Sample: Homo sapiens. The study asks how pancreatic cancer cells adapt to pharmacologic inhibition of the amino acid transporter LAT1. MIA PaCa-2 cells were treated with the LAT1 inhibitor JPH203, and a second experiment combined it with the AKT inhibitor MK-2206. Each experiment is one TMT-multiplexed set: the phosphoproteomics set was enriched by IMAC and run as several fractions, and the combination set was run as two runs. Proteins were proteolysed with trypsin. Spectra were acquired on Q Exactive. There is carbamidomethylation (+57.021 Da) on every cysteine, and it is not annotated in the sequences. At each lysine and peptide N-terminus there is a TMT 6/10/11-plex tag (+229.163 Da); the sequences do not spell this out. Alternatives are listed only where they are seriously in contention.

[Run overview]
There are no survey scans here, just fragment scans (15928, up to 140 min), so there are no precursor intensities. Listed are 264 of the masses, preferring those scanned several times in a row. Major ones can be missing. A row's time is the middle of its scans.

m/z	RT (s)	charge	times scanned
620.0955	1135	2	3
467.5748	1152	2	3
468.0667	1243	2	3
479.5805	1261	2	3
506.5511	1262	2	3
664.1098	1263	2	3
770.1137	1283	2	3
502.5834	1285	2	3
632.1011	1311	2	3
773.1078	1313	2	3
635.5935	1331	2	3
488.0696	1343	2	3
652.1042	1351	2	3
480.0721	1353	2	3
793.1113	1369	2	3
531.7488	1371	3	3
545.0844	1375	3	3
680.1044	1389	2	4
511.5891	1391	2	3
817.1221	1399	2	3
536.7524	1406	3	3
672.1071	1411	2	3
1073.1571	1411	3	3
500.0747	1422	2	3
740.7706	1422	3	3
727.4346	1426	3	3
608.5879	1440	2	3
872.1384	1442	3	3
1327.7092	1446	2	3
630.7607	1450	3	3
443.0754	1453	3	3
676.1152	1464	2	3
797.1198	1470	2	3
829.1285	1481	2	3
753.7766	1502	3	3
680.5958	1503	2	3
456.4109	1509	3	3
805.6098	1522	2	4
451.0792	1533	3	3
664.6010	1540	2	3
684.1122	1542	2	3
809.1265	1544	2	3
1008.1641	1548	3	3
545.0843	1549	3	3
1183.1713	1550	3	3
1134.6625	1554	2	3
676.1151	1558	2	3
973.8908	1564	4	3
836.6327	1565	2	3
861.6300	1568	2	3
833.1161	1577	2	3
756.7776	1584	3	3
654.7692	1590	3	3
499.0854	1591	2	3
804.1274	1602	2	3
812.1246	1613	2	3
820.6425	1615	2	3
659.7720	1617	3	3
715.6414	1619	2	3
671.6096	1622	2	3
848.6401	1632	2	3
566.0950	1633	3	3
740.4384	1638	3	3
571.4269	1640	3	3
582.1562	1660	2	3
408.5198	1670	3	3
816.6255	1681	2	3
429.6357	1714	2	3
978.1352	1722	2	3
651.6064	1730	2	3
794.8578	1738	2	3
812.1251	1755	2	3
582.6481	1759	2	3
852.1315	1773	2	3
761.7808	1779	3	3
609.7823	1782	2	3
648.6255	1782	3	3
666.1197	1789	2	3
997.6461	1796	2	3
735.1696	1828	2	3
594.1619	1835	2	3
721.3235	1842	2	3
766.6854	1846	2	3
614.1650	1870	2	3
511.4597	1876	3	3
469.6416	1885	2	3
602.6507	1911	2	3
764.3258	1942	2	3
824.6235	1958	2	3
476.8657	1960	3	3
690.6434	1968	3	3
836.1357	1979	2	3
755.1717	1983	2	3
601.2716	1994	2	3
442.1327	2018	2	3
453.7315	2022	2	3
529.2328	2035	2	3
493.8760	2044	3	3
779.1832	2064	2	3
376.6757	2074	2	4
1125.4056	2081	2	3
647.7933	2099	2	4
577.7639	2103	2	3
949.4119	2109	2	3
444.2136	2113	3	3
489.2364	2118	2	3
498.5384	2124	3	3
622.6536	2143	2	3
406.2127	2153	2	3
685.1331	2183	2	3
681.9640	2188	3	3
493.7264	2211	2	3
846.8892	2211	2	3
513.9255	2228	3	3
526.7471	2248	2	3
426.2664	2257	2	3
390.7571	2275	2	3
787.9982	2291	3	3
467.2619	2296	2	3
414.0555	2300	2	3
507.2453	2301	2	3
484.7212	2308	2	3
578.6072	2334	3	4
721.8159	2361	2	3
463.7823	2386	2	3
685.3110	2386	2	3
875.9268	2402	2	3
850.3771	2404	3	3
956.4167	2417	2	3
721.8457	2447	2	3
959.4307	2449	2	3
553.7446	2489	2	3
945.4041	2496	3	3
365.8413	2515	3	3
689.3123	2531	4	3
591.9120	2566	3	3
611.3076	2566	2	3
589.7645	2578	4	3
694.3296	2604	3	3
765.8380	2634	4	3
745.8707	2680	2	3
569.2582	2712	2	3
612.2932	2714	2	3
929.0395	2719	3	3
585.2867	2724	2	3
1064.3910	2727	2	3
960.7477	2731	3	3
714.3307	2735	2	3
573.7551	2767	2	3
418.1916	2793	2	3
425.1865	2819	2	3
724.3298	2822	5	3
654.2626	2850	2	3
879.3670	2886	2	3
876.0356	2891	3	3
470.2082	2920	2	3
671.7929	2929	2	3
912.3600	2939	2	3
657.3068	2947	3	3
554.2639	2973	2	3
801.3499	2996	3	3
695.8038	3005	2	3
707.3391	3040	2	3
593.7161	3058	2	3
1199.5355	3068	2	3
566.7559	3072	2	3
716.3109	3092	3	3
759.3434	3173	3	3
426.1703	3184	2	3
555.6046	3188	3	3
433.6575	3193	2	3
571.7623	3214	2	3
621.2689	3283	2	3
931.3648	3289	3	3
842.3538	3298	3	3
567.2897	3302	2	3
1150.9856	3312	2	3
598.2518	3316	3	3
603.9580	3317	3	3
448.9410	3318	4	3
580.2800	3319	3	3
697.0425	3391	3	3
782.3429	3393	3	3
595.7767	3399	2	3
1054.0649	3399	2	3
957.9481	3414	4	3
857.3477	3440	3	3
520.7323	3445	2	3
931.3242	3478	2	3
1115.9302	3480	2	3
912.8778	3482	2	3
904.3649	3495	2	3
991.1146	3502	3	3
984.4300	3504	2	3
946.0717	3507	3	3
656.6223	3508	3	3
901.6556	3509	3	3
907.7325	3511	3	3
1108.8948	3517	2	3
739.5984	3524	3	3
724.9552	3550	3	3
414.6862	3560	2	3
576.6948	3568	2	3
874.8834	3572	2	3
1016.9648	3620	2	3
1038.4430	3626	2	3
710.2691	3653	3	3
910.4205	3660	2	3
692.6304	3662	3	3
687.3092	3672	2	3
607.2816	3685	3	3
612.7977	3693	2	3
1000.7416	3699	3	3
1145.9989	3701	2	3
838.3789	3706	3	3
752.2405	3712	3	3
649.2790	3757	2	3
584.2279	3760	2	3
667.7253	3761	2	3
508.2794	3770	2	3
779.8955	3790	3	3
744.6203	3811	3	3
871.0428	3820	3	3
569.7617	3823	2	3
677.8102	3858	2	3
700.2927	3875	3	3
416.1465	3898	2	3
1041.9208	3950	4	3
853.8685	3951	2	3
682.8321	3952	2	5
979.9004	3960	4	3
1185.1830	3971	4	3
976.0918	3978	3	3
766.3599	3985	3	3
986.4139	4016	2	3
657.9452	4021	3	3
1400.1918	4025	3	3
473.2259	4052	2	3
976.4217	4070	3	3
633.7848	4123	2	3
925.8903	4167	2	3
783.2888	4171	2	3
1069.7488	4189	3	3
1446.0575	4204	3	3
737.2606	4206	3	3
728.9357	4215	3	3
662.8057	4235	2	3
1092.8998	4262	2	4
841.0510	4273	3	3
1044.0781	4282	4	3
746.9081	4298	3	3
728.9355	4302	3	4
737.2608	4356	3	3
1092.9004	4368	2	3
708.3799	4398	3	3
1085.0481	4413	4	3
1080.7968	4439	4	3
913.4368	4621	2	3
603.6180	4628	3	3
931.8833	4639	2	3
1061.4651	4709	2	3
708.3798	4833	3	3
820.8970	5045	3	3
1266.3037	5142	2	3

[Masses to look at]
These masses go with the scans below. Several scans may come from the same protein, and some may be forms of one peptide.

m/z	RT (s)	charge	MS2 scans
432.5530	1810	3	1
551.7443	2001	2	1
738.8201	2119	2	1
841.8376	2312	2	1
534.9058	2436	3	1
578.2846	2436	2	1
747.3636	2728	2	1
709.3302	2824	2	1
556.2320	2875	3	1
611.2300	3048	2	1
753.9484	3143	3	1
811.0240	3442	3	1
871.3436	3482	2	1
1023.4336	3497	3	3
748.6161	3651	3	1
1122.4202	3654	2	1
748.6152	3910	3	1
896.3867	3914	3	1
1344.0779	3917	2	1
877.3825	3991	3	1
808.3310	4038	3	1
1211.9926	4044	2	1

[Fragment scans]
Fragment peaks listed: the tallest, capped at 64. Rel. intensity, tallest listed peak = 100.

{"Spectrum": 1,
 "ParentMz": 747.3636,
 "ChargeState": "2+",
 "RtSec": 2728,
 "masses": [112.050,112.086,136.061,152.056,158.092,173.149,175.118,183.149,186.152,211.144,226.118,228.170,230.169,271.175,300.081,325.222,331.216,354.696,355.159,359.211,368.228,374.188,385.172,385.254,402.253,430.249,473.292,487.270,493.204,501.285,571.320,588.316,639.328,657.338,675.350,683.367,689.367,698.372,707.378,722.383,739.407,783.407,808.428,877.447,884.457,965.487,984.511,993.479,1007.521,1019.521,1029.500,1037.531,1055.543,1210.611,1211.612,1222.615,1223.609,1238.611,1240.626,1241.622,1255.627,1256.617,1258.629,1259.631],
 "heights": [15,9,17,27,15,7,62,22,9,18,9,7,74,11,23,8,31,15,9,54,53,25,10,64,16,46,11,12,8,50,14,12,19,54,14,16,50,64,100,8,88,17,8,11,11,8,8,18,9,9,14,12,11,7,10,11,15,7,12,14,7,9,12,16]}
Best hit: EAASS(ph)PAGEPLR
Estimated probability: 99%
Protein: NAD-dependent protein deacetylase sirtuin-1 (SIRT1, Q96EB6)
Ions assigned:
  112.086 immonium R-NH3
  158.092 y1-NH3
  175.118 y1
  183.149 int. PL-CO
  211.144 int. PL
  226.118 int. PAG
  230.169 tag ion
  271.175 y2-NH3
  331.216 a1
  355.159 int. PAGE
  359.211 b1
  368.228 y3-NH3
  385.254 y3
  402.253 a2
  430.249 b2
  473.292 a3
  501.285 b3
  571.320 y5
  588.316 b4
  657.338 b5-H3PO4
  698.372 prec-H3PO4 2+
  722.383 y7-NH3
  739.407 y7
  808.428 y8-H3PO4
  1037.531 y11-H3PO4

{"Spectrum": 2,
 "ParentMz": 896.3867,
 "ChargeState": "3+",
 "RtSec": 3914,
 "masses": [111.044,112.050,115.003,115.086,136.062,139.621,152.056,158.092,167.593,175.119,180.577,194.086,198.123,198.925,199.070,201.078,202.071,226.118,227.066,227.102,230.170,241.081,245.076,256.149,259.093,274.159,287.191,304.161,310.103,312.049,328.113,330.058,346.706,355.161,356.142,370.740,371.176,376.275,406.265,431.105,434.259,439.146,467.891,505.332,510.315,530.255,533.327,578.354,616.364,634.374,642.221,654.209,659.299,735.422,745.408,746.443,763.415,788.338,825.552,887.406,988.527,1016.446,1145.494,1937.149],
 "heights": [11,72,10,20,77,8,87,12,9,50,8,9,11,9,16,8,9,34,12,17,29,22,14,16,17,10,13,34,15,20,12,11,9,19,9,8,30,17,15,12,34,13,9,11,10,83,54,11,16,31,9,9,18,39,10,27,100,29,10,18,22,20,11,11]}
Best hit: GFVTEPQEES(ph)EEEVEEPEER
Estimated probability: 99%
Protein: Ras GTPase-activating protein-binding protein 1 (G3BP1, Q13283)
Ions assigned:
  158.092 y1-NH3
  175.119 y1
  198.123 int. PQ-CO
  226.118 int. PQ
  227.102 int. EP
  230.170 tag ion
  241.081 int. EE-H2O
  259.093 int. EE
  287.191 b1
  304.161 y2
  355.161 int. EPQ
  356.142 int. EEP
  406.265 a2
  434.259 b2
  505.332 a3
  530.255 y4
  533.327 b3
  616.364 b4-H2O
  634.374 b4
  659.299 y5
  735.422 a5
  745.408 b5-H2O
  763.415 b5
  788.338 y6
  887.406 y7
  988.527 b7
  1016.446 y8
  1145.494 y9

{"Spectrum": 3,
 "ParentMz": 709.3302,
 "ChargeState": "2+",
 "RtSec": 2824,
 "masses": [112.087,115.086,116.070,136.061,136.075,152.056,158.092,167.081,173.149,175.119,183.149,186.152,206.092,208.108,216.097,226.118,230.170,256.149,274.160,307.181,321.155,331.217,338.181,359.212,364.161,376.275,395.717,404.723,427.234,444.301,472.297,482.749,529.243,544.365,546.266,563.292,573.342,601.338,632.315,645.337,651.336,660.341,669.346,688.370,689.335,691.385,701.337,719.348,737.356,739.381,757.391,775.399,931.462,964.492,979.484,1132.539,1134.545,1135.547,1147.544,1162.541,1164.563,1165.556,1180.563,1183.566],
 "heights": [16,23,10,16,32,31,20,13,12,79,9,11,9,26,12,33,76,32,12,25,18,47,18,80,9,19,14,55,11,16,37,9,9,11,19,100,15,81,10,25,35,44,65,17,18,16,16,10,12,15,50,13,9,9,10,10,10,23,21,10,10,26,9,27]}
Best hit: EIESS(ph)PQYR
Estimated probability: 99%
Protein: Ataxin-2-like protein (ATXN2L, Q8WWM7)
Ions assigned:
  112.087 immonium R-NH3
  136.075 immonium Y
  158.092 y1-NH3
  175.119 y1
  226.118 int. PQ
  230.170 tag ion
  321.155 y2-NH3
  331.217 a1
  338.181 y2
  359.212 b1
  444.301 a2
  472.297 b2
  546.266 y4-NH3
  563.292 y4
  573.342 a3
  601.338 b3
  632.315 y5-H3PO4
  660.341 prec-H3PO4 2+
  688.370 b4
  719.348 y6-H3PO4
  757.391 b5-H3PO4

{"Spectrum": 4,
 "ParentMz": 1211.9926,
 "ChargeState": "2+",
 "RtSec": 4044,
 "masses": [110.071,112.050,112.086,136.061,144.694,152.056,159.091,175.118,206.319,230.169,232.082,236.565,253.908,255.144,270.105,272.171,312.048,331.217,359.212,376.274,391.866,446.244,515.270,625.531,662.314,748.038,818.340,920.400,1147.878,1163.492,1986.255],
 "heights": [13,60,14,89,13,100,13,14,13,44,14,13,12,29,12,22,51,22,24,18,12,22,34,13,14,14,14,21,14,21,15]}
Best hit: ESSEEEYDS(ph)GVEEEGWPR
Estimated probability: 60%
Other contenders: ESSEEEY(ph)DSGVEEEGWPR, 30%
The doubt is over which residue is modified.
Protein: ATP-dependent clpX-like chaperone, mitochondrial (CLPX, O76031)
Ions assigned (top candidate):
  112.086 immonium R-NH3
  159.091 immonium W
  175.118 y1
  230.169 tag ion
  255.144 y2-NH3
  272.171 y2
  331.217 a1
  359.212 b1
  446.244 b2
  515.270 y4
  662.314 b4
  920.400 b6

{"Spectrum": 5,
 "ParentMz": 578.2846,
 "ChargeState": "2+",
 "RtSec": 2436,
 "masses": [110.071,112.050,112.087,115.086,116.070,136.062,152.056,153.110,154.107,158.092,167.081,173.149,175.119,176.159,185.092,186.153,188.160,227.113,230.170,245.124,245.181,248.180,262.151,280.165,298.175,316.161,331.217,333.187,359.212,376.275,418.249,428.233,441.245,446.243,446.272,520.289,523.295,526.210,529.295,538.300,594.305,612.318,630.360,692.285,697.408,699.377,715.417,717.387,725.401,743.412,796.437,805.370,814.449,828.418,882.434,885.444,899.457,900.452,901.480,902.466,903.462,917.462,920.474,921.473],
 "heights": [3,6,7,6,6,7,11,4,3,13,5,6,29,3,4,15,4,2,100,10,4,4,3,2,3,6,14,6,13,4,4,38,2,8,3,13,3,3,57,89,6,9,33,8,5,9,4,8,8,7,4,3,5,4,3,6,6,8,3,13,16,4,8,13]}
Best hit: ES(ph)PSLASR
Estimated probability: 99%
Protein: Ataxin-2-like protein (ATXN2L, Q8WWM7)
Ions assigned:
  112.087 immonium R-NH3
  158.092 y1-NH3
  175.119 y1
  230.170 tag ion
  245.124 y2-NH3
  262.151 y2
  280.165 int. PSL-H2O
  298.175 int. PSL
  316.161 y3-NH3
  331.217 a1
  333.187 y3
  359.212 b1
  428.233 b2-H3PO4
  446.272 y4
  526.210 b2
  529.295 prec-H3PO4 2+
  612.318 b4-H3PO4
  630.360 y6
  692.285 b4-H2O
  699.377 y7-H3PO4
  725.401 b5-H3PO4
  796.437 b6-H3PO4
  805.370 b5-H2O

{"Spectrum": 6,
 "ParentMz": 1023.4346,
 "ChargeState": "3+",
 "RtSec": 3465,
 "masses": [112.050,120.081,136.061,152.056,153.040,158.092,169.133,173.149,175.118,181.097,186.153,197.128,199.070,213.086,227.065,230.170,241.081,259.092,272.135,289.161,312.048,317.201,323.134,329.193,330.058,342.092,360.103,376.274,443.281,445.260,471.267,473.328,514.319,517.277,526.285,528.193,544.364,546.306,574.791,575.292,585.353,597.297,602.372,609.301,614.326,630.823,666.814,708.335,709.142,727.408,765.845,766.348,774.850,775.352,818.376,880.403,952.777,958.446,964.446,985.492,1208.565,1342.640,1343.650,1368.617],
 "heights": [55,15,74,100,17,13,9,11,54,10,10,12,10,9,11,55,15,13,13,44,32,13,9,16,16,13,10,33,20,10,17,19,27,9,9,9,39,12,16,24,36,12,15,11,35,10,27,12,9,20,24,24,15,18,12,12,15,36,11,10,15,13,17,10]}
Best hit: SQTTTERDS(ph)DT(ph)DVEEEELPVENR
Estimated probability: 60%
Other contenders: SQTT(ph)TERDSDT(ph)DVEEEELPVENR, 25%; SQTTT(ph)ERDSDT(ph)DVEEEELPVENR, 15%
The doubt is over which residue is modified.
Protein: Mediator of DNA damage checkpoint protein 1 (MDC1, Q14676)
Ions assigned (top candidate):
  158.092 y1-NH3
  175.118 y1
  230.170 tag ion
  272.135 y2-NH3
  289.161 y2
  317.201 b1
  445.260 b2
  517.277 y4
  546.306 b3
  574.791 b8 2+
  597.297 y5-NH3
  609.301 b9-H3PO4 2+
  614.326 y5
  666.814 b10-H3PO4 2+
  727.408 y6
  985.492 y8
  1342.640 y11
  1343.650 y11 13C

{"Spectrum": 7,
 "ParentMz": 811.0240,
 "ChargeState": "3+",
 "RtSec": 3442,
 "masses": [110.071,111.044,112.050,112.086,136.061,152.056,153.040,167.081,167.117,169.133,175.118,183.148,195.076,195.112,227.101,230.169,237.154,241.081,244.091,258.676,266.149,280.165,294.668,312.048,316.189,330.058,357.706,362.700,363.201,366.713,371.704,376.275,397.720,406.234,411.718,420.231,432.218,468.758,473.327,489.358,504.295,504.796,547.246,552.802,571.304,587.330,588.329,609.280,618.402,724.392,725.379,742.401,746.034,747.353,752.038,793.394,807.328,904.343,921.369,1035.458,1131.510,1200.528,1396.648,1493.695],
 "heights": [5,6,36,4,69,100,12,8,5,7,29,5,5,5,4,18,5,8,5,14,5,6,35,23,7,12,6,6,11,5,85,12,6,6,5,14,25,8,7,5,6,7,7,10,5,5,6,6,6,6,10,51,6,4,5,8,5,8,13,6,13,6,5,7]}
Best hit: SRDAT(ph)PPVS(ph)PINMEDQER
Estimated probability: 99%
Protein: Transcription factor JunB (JUNB, P17275)
Ions assigned:
  112.086 immonium R-NH3
  175.118 y1
  230.169 tag ion
  237.154 b2 2+
  294.668 b3 2+
  371.704 b5-H3PO4 2+
  420.231 b6-H3PO4 2+
  432.218 y3
  468.758 b7-H3PO4 2+
  547.246 y4
  571.304 b3-NH3
  588.329 b3
  742.401 b5-H3PO4
  747.353 y13-H3PO4 2+
  807.328 y6
  904.343 y7-NH3
  921.369 y7
  1131.510 y9
  1200.528 y10-H3PO4
  1396.648 y12-H3PO4
  1493.695 y13-H3PO4

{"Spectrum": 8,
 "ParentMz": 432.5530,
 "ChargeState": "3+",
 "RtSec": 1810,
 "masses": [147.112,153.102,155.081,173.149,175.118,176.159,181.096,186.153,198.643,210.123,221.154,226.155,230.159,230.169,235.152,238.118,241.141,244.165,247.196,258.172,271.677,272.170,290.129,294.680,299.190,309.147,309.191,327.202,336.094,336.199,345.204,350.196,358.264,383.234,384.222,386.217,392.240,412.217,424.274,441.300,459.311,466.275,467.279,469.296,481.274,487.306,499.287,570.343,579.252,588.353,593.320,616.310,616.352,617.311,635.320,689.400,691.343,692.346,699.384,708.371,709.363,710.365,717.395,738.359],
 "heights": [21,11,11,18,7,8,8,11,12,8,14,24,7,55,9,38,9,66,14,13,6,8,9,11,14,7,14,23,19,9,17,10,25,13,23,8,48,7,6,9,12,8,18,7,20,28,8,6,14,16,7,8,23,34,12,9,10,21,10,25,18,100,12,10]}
Best hit: not identified

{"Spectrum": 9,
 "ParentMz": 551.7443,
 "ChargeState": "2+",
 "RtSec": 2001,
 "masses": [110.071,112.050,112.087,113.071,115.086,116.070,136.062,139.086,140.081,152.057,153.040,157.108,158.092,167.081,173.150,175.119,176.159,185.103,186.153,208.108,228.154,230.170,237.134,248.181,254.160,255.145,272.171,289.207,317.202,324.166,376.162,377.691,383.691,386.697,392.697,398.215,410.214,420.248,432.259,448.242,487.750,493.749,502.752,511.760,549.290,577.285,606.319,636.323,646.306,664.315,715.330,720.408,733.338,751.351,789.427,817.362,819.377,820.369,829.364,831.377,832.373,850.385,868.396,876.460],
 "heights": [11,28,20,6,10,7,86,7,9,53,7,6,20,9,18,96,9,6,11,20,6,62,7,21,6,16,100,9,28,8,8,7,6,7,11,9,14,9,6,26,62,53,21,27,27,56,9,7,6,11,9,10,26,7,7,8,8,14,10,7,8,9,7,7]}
Best hit: SMESS(ph)PR
Estimated probability: 98%
Protein: Lysine-rich nucleolar protein 1 (KNOP1, Q1ED39)
Ions assigned:
  112.087 immonium R-NH3
  157.108 y1-H2O
  158.092 y1-NH3
  175.119 y1
  230.170 tag ion
  254.160 y2-H2O
  255.145 y2-NH3
  272.171 y2
  289.207 a1
  317.202 b1
  420.248 a2
  448.242 b2
  502.752 prec-H3PO4 2+
  549.290 a3
  577.285 b3
  636.323 a4
  646.306 b4-H2O
  664.315 b4
  733.338 b5-H3PO4

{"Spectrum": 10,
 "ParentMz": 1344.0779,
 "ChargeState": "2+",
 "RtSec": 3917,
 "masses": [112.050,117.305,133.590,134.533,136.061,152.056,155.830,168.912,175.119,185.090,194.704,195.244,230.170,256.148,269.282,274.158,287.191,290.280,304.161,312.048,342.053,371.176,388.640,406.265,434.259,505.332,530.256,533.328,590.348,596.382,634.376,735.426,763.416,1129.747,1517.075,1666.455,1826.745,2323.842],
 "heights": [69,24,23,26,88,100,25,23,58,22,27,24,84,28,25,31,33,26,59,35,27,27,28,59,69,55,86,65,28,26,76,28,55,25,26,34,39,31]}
Same neutral mass as scan 2, in a different charge state and at about the same time. Shared peaks include that scan's b1, b2, b3, b4, b5, y1, y2 and y4.
Best hit: GFVTEPQEES(ph)EEEVEEPEER
Estimated probability: 90%
Protein: Ras GTPase-activating protein-binding protein 1 (G3BP1, Q13283)
Ions assigned:
  175.119 y1
  230.170 tag ion
  287.191 b1
  304.161 y2
  406.265 a2
  434.259 b2
  505.332 a3
  530.256 y4
  533.328 b3
  634.376 b4
  735.426 a5
  763.416 b5
  1826.745 y15-H3PO4

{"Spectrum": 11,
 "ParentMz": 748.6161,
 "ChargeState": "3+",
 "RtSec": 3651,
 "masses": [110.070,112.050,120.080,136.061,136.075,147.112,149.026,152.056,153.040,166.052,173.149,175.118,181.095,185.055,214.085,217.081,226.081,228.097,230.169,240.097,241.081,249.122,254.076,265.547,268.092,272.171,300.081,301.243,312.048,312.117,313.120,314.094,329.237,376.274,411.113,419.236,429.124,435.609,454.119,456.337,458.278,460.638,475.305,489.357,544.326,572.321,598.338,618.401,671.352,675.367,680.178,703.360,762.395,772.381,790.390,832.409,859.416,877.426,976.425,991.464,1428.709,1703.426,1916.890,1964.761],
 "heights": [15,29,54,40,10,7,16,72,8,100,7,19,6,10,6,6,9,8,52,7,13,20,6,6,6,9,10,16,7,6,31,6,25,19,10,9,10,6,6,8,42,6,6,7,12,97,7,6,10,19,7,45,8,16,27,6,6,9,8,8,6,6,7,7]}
Best hit: VENMSSNQDGNDS(ph)DEFM(ox)
Estimated probability: 99%
Protein: Coiled-coil domain-containing protein 25 (CCDC25, Q86WR0)
Ions assigned:
  120.080 immonium F
  166.052 y1
  230.169 tag ion
  249.122 y2-CH4SO
  301.243 a1
  313.120 y2
  329.237 b1
  458.278 b2
  544.326 a3
  572.321 b3
  675.367 a4
  703.360 b4
  762.395 a5
  772.381 b5-H2O
  790.390 b5
  859.416 b6-H2O
  877.426 b6
  991.464 b7

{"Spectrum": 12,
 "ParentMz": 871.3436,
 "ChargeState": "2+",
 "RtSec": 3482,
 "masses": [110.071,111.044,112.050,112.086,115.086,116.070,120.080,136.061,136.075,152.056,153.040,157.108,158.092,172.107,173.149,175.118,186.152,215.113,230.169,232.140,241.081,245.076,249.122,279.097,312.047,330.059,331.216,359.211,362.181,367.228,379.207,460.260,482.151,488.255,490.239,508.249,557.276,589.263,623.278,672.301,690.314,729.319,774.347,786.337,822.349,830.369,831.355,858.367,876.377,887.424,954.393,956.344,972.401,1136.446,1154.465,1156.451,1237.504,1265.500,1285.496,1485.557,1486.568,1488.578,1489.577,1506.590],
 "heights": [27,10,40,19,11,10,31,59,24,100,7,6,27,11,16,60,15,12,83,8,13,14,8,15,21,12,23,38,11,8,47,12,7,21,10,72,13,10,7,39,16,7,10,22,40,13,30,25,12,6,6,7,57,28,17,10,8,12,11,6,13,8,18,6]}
Best hit: EES(ph)DGEYDEFGR
Estimated probability: 99%
Protein: Zinc finger Ran-binding domain-containing protein 2 (ZRANB2, O95218)
Ions assigned:
  112.086 immonium R-NH3
  120.080 immonium F
  136.075 immonium Y
  157.108 y1-H2O
  158.092 y1-NH3
  175.118 y1
  215.113 y2-NH3
  230.169 tag ion
  232.140 y2
  245.076 int. DE
  279.097 int. YD
  331.216 a1
  359.211 b1
  362.181 y3-NH3
  379.207 y3
  460.260 a2
  488.255 b2
  490.239 y4-H2O
  508.249 y4
  557.276 b3-H3PO4
  623.278 y5
  672.301 b4-H3PO4
  729.319 b5-H3PO4
  786.337 y6
  822.349 prec-H3PO4 2+
  858.367 b6-H3PO4
  954.393 y8-H2O
  956.344 b6
  972.401 y8
  1136.446 b8-H3PO4
  1156.451 y10-H3PO4
  1265.500 b9-H3PO4
  1285.496 y11-H3PO4

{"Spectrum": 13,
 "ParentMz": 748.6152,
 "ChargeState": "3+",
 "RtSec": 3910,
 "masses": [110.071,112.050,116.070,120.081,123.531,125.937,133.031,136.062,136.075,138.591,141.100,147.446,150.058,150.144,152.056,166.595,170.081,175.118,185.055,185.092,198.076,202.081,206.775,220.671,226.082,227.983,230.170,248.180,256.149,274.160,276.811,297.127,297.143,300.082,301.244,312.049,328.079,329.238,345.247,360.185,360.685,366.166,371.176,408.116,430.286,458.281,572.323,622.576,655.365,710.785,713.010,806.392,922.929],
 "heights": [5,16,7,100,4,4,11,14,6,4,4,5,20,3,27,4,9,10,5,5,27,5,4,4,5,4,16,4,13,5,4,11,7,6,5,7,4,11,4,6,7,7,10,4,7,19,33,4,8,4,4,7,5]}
Best hit: VENM(ox)SSNQDGNDS(ph)DEFM
Estimated probability: 45%
Other contenders: VENM(ox)SS(ph)NQDGNDSDEFM, 40%
The doubt is over which residue is modified.
Protein: Coiled-coil domain-containing protein 25 (CCDC25, Q86WR0)
Ions assigned (top candidate):
  120.081 immonium F
  150.058 y1
  230.170 tag ion
  297.127 y2
  301.244 a1
  329.238 b1
  430.286 a2
  458.281 b2
  572.323 b3
  655.365 b4-CH4SO
  806.392 b5

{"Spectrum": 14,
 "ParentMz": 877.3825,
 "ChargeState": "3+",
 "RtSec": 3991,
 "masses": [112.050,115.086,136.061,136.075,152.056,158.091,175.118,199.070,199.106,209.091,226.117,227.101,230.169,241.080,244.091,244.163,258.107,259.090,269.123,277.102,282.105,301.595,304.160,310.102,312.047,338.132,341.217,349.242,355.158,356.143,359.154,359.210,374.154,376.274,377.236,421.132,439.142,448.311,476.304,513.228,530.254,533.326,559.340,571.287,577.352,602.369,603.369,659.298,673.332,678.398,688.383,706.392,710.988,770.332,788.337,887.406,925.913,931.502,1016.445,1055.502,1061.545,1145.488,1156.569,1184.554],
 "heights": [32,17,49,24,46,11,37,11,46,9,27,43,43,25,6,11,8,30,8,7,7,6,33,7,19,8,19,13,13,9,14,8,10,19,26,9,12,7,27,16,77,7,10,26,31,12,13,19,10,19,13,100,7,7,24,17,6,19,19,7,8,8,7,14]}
Relative to scan 2, this peptide measures about 57.01 Da lighter. Shared peaks include scan 2's y1, y2, y4, y5, y6, y7, y8 and y9. Shifted by that mass: that scan's b3 to 476.304 (b2 here), b4 to 577.352 (b3 here), b5 to 706.392 (b4 here), b7 to 931.502 (b6 here).
Best hit: FVTEPQEES(ph)EEEVEEPEER
Estimated probability: 99%
Protein: Ras GTPase-activating protein-binding protein 1 (G3BP1, Q13283)
Ions assigned:
  158.091 y1-NH3
  175.118 y1
  199.106 int. EP-CO
  209.091 int. EP-H2O
  226.117 int. PQ
  227.101 int. EP
  230.169 tag ion
  241.080 int. EE-H2O
  258.107 int. QE
  259.090 int. EE
  304.160 y2
  338.132 int. EEP-H2O
  349.242 a1
  355.158 int. EPQ
  356.143 int. EEP
  377.236 b1
  448.311 a2
  476.304 b2
  513.228 y4-NH3
  530.254 y4
  559.340 b3-H2O
  577.352 b3
  659.298 y5
  678.398 a4
  688.383 b4-H2O
  706.392 b4
  770.332 y6-H2O
  788.337 y6
  887.406 y7
  931.502 b6
  1016.445 y8
  1145.488 y9

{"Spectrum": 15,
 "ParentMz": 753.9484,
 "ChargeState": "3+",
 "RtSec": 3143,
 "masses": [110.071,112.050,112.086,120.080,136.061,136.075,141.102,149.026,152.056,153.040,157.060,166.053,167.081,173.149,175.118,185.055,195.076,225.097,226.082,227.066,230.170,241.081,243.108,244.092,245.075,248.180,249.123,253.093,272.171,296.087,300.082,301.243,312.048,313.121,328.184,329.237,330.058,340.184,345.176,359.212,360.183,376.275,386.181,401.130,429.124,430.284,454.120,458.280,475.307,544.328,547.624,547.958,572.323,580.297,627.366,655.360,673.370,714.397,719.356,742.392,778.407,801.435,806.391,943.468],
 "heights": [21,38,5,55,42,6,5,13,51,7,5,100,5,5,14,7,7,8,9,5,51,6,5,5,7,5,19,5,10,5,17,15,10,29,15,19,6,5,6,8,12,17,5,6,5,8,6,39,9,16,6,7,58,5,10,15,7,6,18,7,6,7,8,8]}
Against scan 11, this peptide measures about 16.00 Da heavier. Recurring here: scan 11's b1, b2, b3, y1 and y2. Moved by the same mass: scan 11's b4 to 719.356, b5 to 806.391.
Best hit: VENM(ox)SS(ph)NQDGNDSDEFM(ox)
Estimated probability: 60%
Other contenders: VENM(ox)SSNQDGNDS(ph)DEFM(ox), 25%
The doubt is over which residue is modified.
Protein: Coiled-coil domain-containing protein 25 (CCDC25, Q86WR0)
Ions assigned (top candidate):
  120.080 immonium F
  166.053 y1
  230.170 tag ion
  249.123 y2-CH4SO
  301.243 a1
  313.121 y2
  329.237 b1
  430.284 a2
  458.280 b2
  544.328 a3
  572.323 b3
  655.360 b4-CH4SO
  719.356 b4
  742.392 b5-CH4SO
  806.391 b5

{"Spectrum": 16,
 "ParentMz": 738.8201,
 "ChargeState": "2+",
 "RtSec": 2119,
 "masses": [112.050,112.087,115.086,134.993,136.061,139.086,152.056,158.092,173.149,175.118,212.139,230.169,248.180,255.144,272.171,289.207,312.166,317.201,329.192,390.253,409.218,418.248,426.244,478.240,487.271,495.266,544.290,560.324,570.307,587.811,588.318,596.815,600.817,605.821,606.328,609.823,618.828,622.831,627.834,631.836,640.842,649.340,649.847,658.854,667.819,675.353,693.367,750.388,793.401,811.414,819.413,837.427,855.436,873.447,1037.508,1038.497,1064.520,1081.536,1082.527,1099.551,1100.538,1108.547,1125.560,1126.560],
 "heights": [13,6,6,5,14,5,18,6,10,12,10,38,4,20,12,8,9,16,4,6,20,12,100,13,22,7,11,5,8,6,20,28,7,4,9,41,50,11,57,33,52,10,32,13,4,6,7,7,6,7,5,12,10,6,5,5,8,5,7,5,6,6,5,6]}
Best hit: STST(ph)PTS(ph)PGPR
Estimated probability: 50%
Other contenders: STS(ph)TPTS(ph)PGPR, 35%; STSTPT(ph)S(ph)PGPR, 10%
The doubt is over which residue is modified.
Protein: Ataxin-2-like protein (ATXN2L, Q8WWM7)
Ions assigned (top candidate):
  112.087 immonium R-NH3
  158.092 y1-NH3
  175.118 y1
  230.169 tag ion
  255.144 y2-NH3
  272.171 y2
  289.207 a1
  312.166 y3-NH3
  317.201 b1
  329.192 y3
  390.253 a2
  409.218 y4-NH3
  418.248 b2
  426.244 y4
  487.271 b3-H2O
  495.266 y5-H3PO4
  588.318 b4-H3PO4
  693.367 y7-H3PO4

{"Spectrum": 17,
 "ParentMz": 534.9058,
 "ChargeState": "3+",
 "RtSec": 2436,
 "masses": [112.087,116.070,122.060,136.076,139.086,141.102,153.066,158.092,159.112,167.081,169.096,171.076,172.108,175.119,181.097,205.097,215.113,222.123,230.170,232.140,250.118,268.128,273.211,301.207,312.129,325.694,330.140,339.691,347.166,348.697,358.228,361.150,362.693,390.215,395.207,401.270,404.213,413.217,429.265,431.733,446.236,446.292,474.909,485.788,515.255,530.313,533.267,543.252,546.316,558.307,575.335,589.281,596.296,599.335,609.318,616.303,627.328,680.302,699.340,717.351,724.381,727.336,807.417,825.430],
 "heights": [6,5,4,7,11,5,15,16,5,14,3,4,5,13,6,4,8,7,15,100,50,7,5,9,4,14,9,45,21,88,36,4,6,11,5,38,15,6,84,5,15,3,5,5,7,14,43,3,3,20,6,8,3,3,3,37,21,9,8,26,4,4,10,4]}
Best hit: AGAES(ph)PTM(ox)SVDGR
Estimated probability: 98%
Protein: Zinc finger protein 217 (ZNF217, O75362)
Ions assigned:
  112.087 immonium R-NH3
  158.092 y1-NH3
  175.119 y1
  215.113 y2-NH3
  230.170 tag ion
  232.140 y2
  273.211 a1
  301.207 b1
  330.140 y3-NH3
  347.166 y3
  358.228 b2
  401.270 a3
  429.265 b3
  446.236 y4
  515.255 y5-H2O
  530.313 a4
  533.267 y5
  558.307 b4
  616.303 y6-CH4SO
  627.328 b5-H3PO4
  680.302 y6
  717.351 y7-CH4SO
  724.381 b6-H3PO4
  825.430 b7-H3PO4

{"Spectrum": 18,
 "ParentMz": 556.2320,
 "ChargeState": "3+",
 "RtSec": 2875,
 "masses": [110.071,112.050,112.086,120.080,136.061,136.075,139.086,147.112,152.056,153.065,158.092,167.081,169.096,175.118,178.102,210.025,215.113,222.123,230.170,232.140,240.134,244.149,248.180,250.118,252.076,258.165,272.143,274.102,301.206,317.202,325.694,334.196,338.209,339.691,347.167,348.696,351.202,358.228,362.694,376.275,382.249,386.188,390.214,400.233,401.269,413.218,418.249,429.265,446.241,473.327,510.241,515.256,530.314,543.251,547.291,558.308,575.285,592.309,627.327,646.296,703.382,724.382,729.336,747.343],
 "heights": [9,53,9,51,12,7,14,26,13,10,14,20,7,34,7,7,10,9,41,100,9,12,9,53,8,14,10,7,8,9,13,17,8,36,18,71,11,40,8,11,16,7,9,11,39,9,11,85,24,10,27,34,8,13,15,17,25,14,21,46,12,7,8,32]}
Relative to scan 17, this peptide measures about 63.98 Da heavier. The peaks in common include scan 17's b1, b2, b3, b4, y1, y2 and y3.
Best hit: AGAES(ph)PTMS(ph)VDGR
Estimated probability: 99%
Protein: Zinc finger protein 217 (ZNF217, O75362)
Ions assigned:
  112.086 immonium R-NH3
  158.092 y1-NH3
  175.118 y1
  215.113 y2-NH3
  230.170 tag ion
  232.140 y2
  301.206 b1
  347.167 y3
  358.228 b2
  401.269 a3
  429.265 b3
  515.256 y5-H3PO4
  530.314 a4
  558.308 b4
  627.327 b5-H3PO4
  646.296 y6-H3PO4
  724.382 b6-H3PO4
  747.343 y7-H3PO4

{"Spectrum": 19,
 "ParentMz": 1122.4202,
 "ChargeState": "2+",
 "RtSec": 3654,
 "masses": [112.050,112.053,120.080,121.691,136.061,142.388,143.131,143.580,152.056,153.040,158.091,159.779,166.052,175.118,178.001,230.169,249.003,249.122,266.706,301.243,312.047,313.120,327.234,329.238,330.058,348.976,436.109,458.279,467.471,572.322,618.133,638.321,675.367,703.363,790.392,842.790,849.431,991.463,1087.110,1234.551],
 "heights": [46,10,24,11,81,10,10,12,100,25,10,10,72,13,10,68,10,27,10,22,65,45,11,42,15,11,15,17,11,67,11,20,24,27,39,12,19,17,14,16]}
Same neutral mass as scan 11, at another charge and at about the same time. The peaks in common include that scan's b1, b2, b3, b4, b5, b7, y1 and y2.
Best hit: VENMSSNQDGNDS(ph)DEFM(ox)
Estimated probability: 99%
Protein: Coiled-coil domain-containing protein 25 (CCDC25, Q86WR0)
Ions assigned:
  120.080 immonium F
  166.052 y1
  230.169 tag ion
  249.122 y2-CH4SO
  301.243 a1
  313.120 y2
  329.238 b1
  458.279 b2
  572.322 b3
  675.367 a4
  703.363 b4
  790.392 b5
  991.463 b7
  1234.551 b9

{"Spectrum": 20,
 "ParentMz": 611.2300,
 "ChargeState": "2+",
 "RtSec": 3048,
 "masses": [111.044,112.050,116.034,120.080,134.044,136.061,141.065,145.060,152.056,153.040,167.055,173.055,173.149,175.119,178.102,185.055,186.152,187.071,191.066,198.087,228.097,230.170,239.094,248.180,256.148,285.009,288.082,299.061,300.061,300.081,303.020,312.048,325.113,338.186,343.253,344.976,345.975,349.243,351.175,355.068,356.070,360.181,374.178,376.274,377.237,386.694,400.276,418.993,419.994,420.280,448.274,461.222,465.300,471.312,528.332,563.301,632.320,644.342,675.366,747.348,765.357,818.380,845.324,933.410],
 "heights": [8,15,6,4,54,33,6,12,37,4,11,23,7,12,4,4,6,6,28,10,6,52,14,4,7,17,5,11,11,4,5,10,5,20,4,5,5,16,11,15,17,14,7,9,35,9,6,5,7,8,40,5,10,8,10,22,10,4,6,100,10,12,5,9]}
Best hit: FADS(ph)DADGD
Estimated probability: 99%
Protein: Semaphorin-4D (SEMA4D, Q92854)
Ions assigned:
  116.034 y1-H2O
  120.080 immonium F
  134.044 y1
  173.055 y2-H2O
  187.071 int. AD
  191.066 y2
  230.170 tag ion
  288.082 y3-H2O
  349.243 a1
  377.237 b1
  420.280 a2
  448.274 b2
  563.301 b3
  632.320 b4-H3PO4
  747.348 b5-H3PO4
  818.380 b6-H3PO4
  845.324 b5
  933.410 b7-H3PO4

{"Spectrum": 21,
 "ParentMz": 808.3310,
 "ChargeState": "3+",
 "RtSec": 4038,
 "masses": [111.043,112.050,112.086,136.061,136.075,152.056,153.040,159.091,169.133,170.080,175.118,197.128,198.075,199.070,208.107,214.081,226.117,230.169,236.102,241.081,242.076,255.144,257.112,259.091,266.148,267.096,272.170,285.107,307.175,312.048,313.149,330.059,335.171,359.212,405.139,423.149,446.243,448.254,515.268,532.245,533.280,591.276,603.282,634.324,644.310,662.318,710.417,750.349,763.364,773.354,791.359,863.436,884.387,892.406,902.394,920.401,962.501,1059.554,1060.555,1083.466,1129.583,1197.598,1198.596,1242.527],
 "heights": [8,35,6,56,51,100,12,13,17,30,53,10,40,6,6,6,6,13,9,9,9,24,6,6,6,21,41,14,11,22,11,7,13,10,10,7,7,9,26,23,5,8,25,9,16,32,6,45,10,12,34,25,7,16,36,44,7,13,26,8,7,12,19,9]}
Best hit: ESSEEEYDS(ph)GVEEEGWPR
Estimated probability: 95%
Protein: ATP-dependent clpX-like chaperone, mitochondrial (CLPX, O76031)
Ions assigned:
  112.086 immonium R-NH3
  136.075 immonium Y
  159.091 immonium W
  175.118 y1
  230.169 tag ion
  255.144 y2-NH3
  272.170 y2
  359.212 b1
  446.243 b2
  515.268 y4
  533.280 b3
  634.324 a4
  644.310 y5
  662.318 b4
  763.364 a5
  773.354 y6
  791.359 b5
  884.387 y7-H2O
  892.406 a6
  902.394 y7
  920.401 b6
  1083.466 b7
  1242.527 y11-H3PO4

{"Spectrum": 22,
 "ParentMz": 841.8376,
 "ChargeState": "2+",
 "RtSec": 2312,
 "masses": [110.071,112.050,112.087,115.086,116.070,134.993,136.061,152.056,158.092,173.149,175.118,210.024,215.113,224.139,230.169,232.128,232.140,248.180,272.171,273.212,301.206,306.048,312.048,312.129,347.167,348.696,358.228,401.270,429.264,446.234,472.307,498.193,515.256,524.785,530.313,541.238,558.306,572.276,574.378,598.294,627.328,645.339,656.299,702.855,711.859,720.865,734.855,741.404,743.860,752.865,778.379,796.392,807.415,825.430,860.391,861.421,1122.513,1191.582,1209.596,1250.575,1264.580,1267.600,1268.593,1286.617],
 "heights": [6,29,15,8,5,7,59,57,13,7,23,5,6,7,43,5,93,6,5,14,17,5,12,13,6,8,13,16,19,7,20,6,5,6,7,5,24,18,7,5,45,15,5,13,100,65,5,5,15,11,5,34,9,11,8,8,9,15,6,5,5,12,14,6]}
Against scan 17, the neutral mass is about 79.97 Da heavier. The peaks in common include scan 17's b1, b2, b3, b4, y1, y2, y3 and y4.
Best hit: AGAES(ph)PTM(ox)S(ph)VDGR
Estimated probability: 85%
Other contenders: AGAESPT(ph)M(ox)S(ph)VDGR, 10%
The doubt is over which residue is modified.
Protein: Zinc finger protein 217 (ZNF217, O75362)
Ions assigned (top candidate):
  112.087 immonium R-NH3
  158.092 y1-NH3
  175.118 y1
  215.113 y2-NH3
  230.169 tag ion
  232.140 y2
  273.212 a1
  301.206 b1
  347.167 y3
  358.228 b2
  401.270 a3
  429.264 b3
  446.234 y4
  515.256 y5-H3PO4
  530.313 a4
  558.306 b4
  627.328 b5-H3PO4
  825.430 b7-H3PO4
  860.391 y8-H3PO4

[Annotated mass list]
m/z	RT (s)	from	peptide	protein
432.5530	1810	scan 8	no label	-
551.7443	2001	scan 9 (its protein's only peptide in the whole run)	SMESS(ph)PR	KNOP1 (rests on one peptide)
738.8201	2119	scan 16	STST(ph)PTS(ph)PGPR (site uncertain)	ATXN2L
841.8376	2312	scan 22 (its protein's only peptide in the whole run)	AGAES(ph)PTM(ox)S(ph)VDGR (site uncertain)	ZNF217 (rests on one peptide)
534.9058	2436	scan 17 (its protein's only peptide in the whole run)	AGAES(ph)PTM(ox)SVDGR	ZNF217 (rests on one peptide)
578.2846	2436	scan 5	ES(ph)PSLASR	ATXN2L
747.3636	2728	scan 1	EAASS(ph)PAGEPLR	SIRT1
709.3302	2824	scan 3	EIESS(ph)PQYR	ATXN2L
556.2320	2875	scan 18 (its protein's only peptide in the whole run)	AGAES(ph)PTMS(ph)VDGR	ZNF217 (rests on one peptide)
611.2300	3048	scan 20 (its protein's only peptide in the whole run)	FADS(ph)DADGD	SEMA4D (rests on one peptide)
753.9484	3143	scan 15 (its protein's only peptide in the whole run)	VENM(ox)SS(ph)NQDGNDSDEFM(ox) (site uncertain)	CCDC25 (rests on one peptide)
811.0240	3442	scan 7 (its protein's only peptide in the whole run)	SRDAT(ph)PPVS(ph)PINMEDQER	JUNB (rests on one peptide)
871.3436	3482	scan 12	EES(ph)DGEYDEFGR	ZRANB2
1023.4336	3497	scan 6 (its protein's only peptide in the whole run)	SQTTTERDS(ph)DT(ph)DVEEEELPVENR (site uncertain)	MDC1 (rests on one peptide)
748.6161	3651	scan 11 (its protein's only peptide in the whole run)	VENMSSNQDGNDS(ph)DEFM(ox)	CCDC25 (rests on one peptide)
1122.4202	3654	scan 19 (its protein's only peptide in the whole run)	VENMSSNQDGNDS(ph)DEFM(ox)	CCDC25 (rests on one peptide)
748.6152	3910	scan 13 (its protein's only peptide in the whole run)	VENM(ox)SSNQDGNDS(ph)DEFM (site uncertain)	CCDC25 (rests on one peptide)
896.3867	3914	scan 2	GFVTEPQEES(ph)EEEVEEPEER	G3BP1
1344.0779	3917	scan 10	GFVTEPQEES(ph)EEEVEEPEER	G3BP1
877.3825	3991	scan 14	FVTEPQEES(ph)EEEVEEPEER	G3BP1
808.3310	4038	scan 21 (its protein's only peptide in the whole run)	ESSEEEYDS(ph)GVEEEGWPR	CLPX (rests on one peptide)
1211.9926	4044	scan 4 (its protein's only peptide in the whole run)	ESSEEEYDS(ph)GVEEEGWPR (site uncertain)	CLPX (rests on one peptide)

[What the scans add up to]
- Scans 2, 10 and 14: 2 peptides of Ras GTPase-activating protein-binding protein 1 (G3BP1, Q13283). These scans cover residues 140-159 of its 466 residues.
- Scans 3, 5 and 16: 3 peptides of Ataxin-2-like protein (ATXN2L, Q8WWM7). These scans cover residues 302-310, 338-345 and 678-688 of its 1075 residues.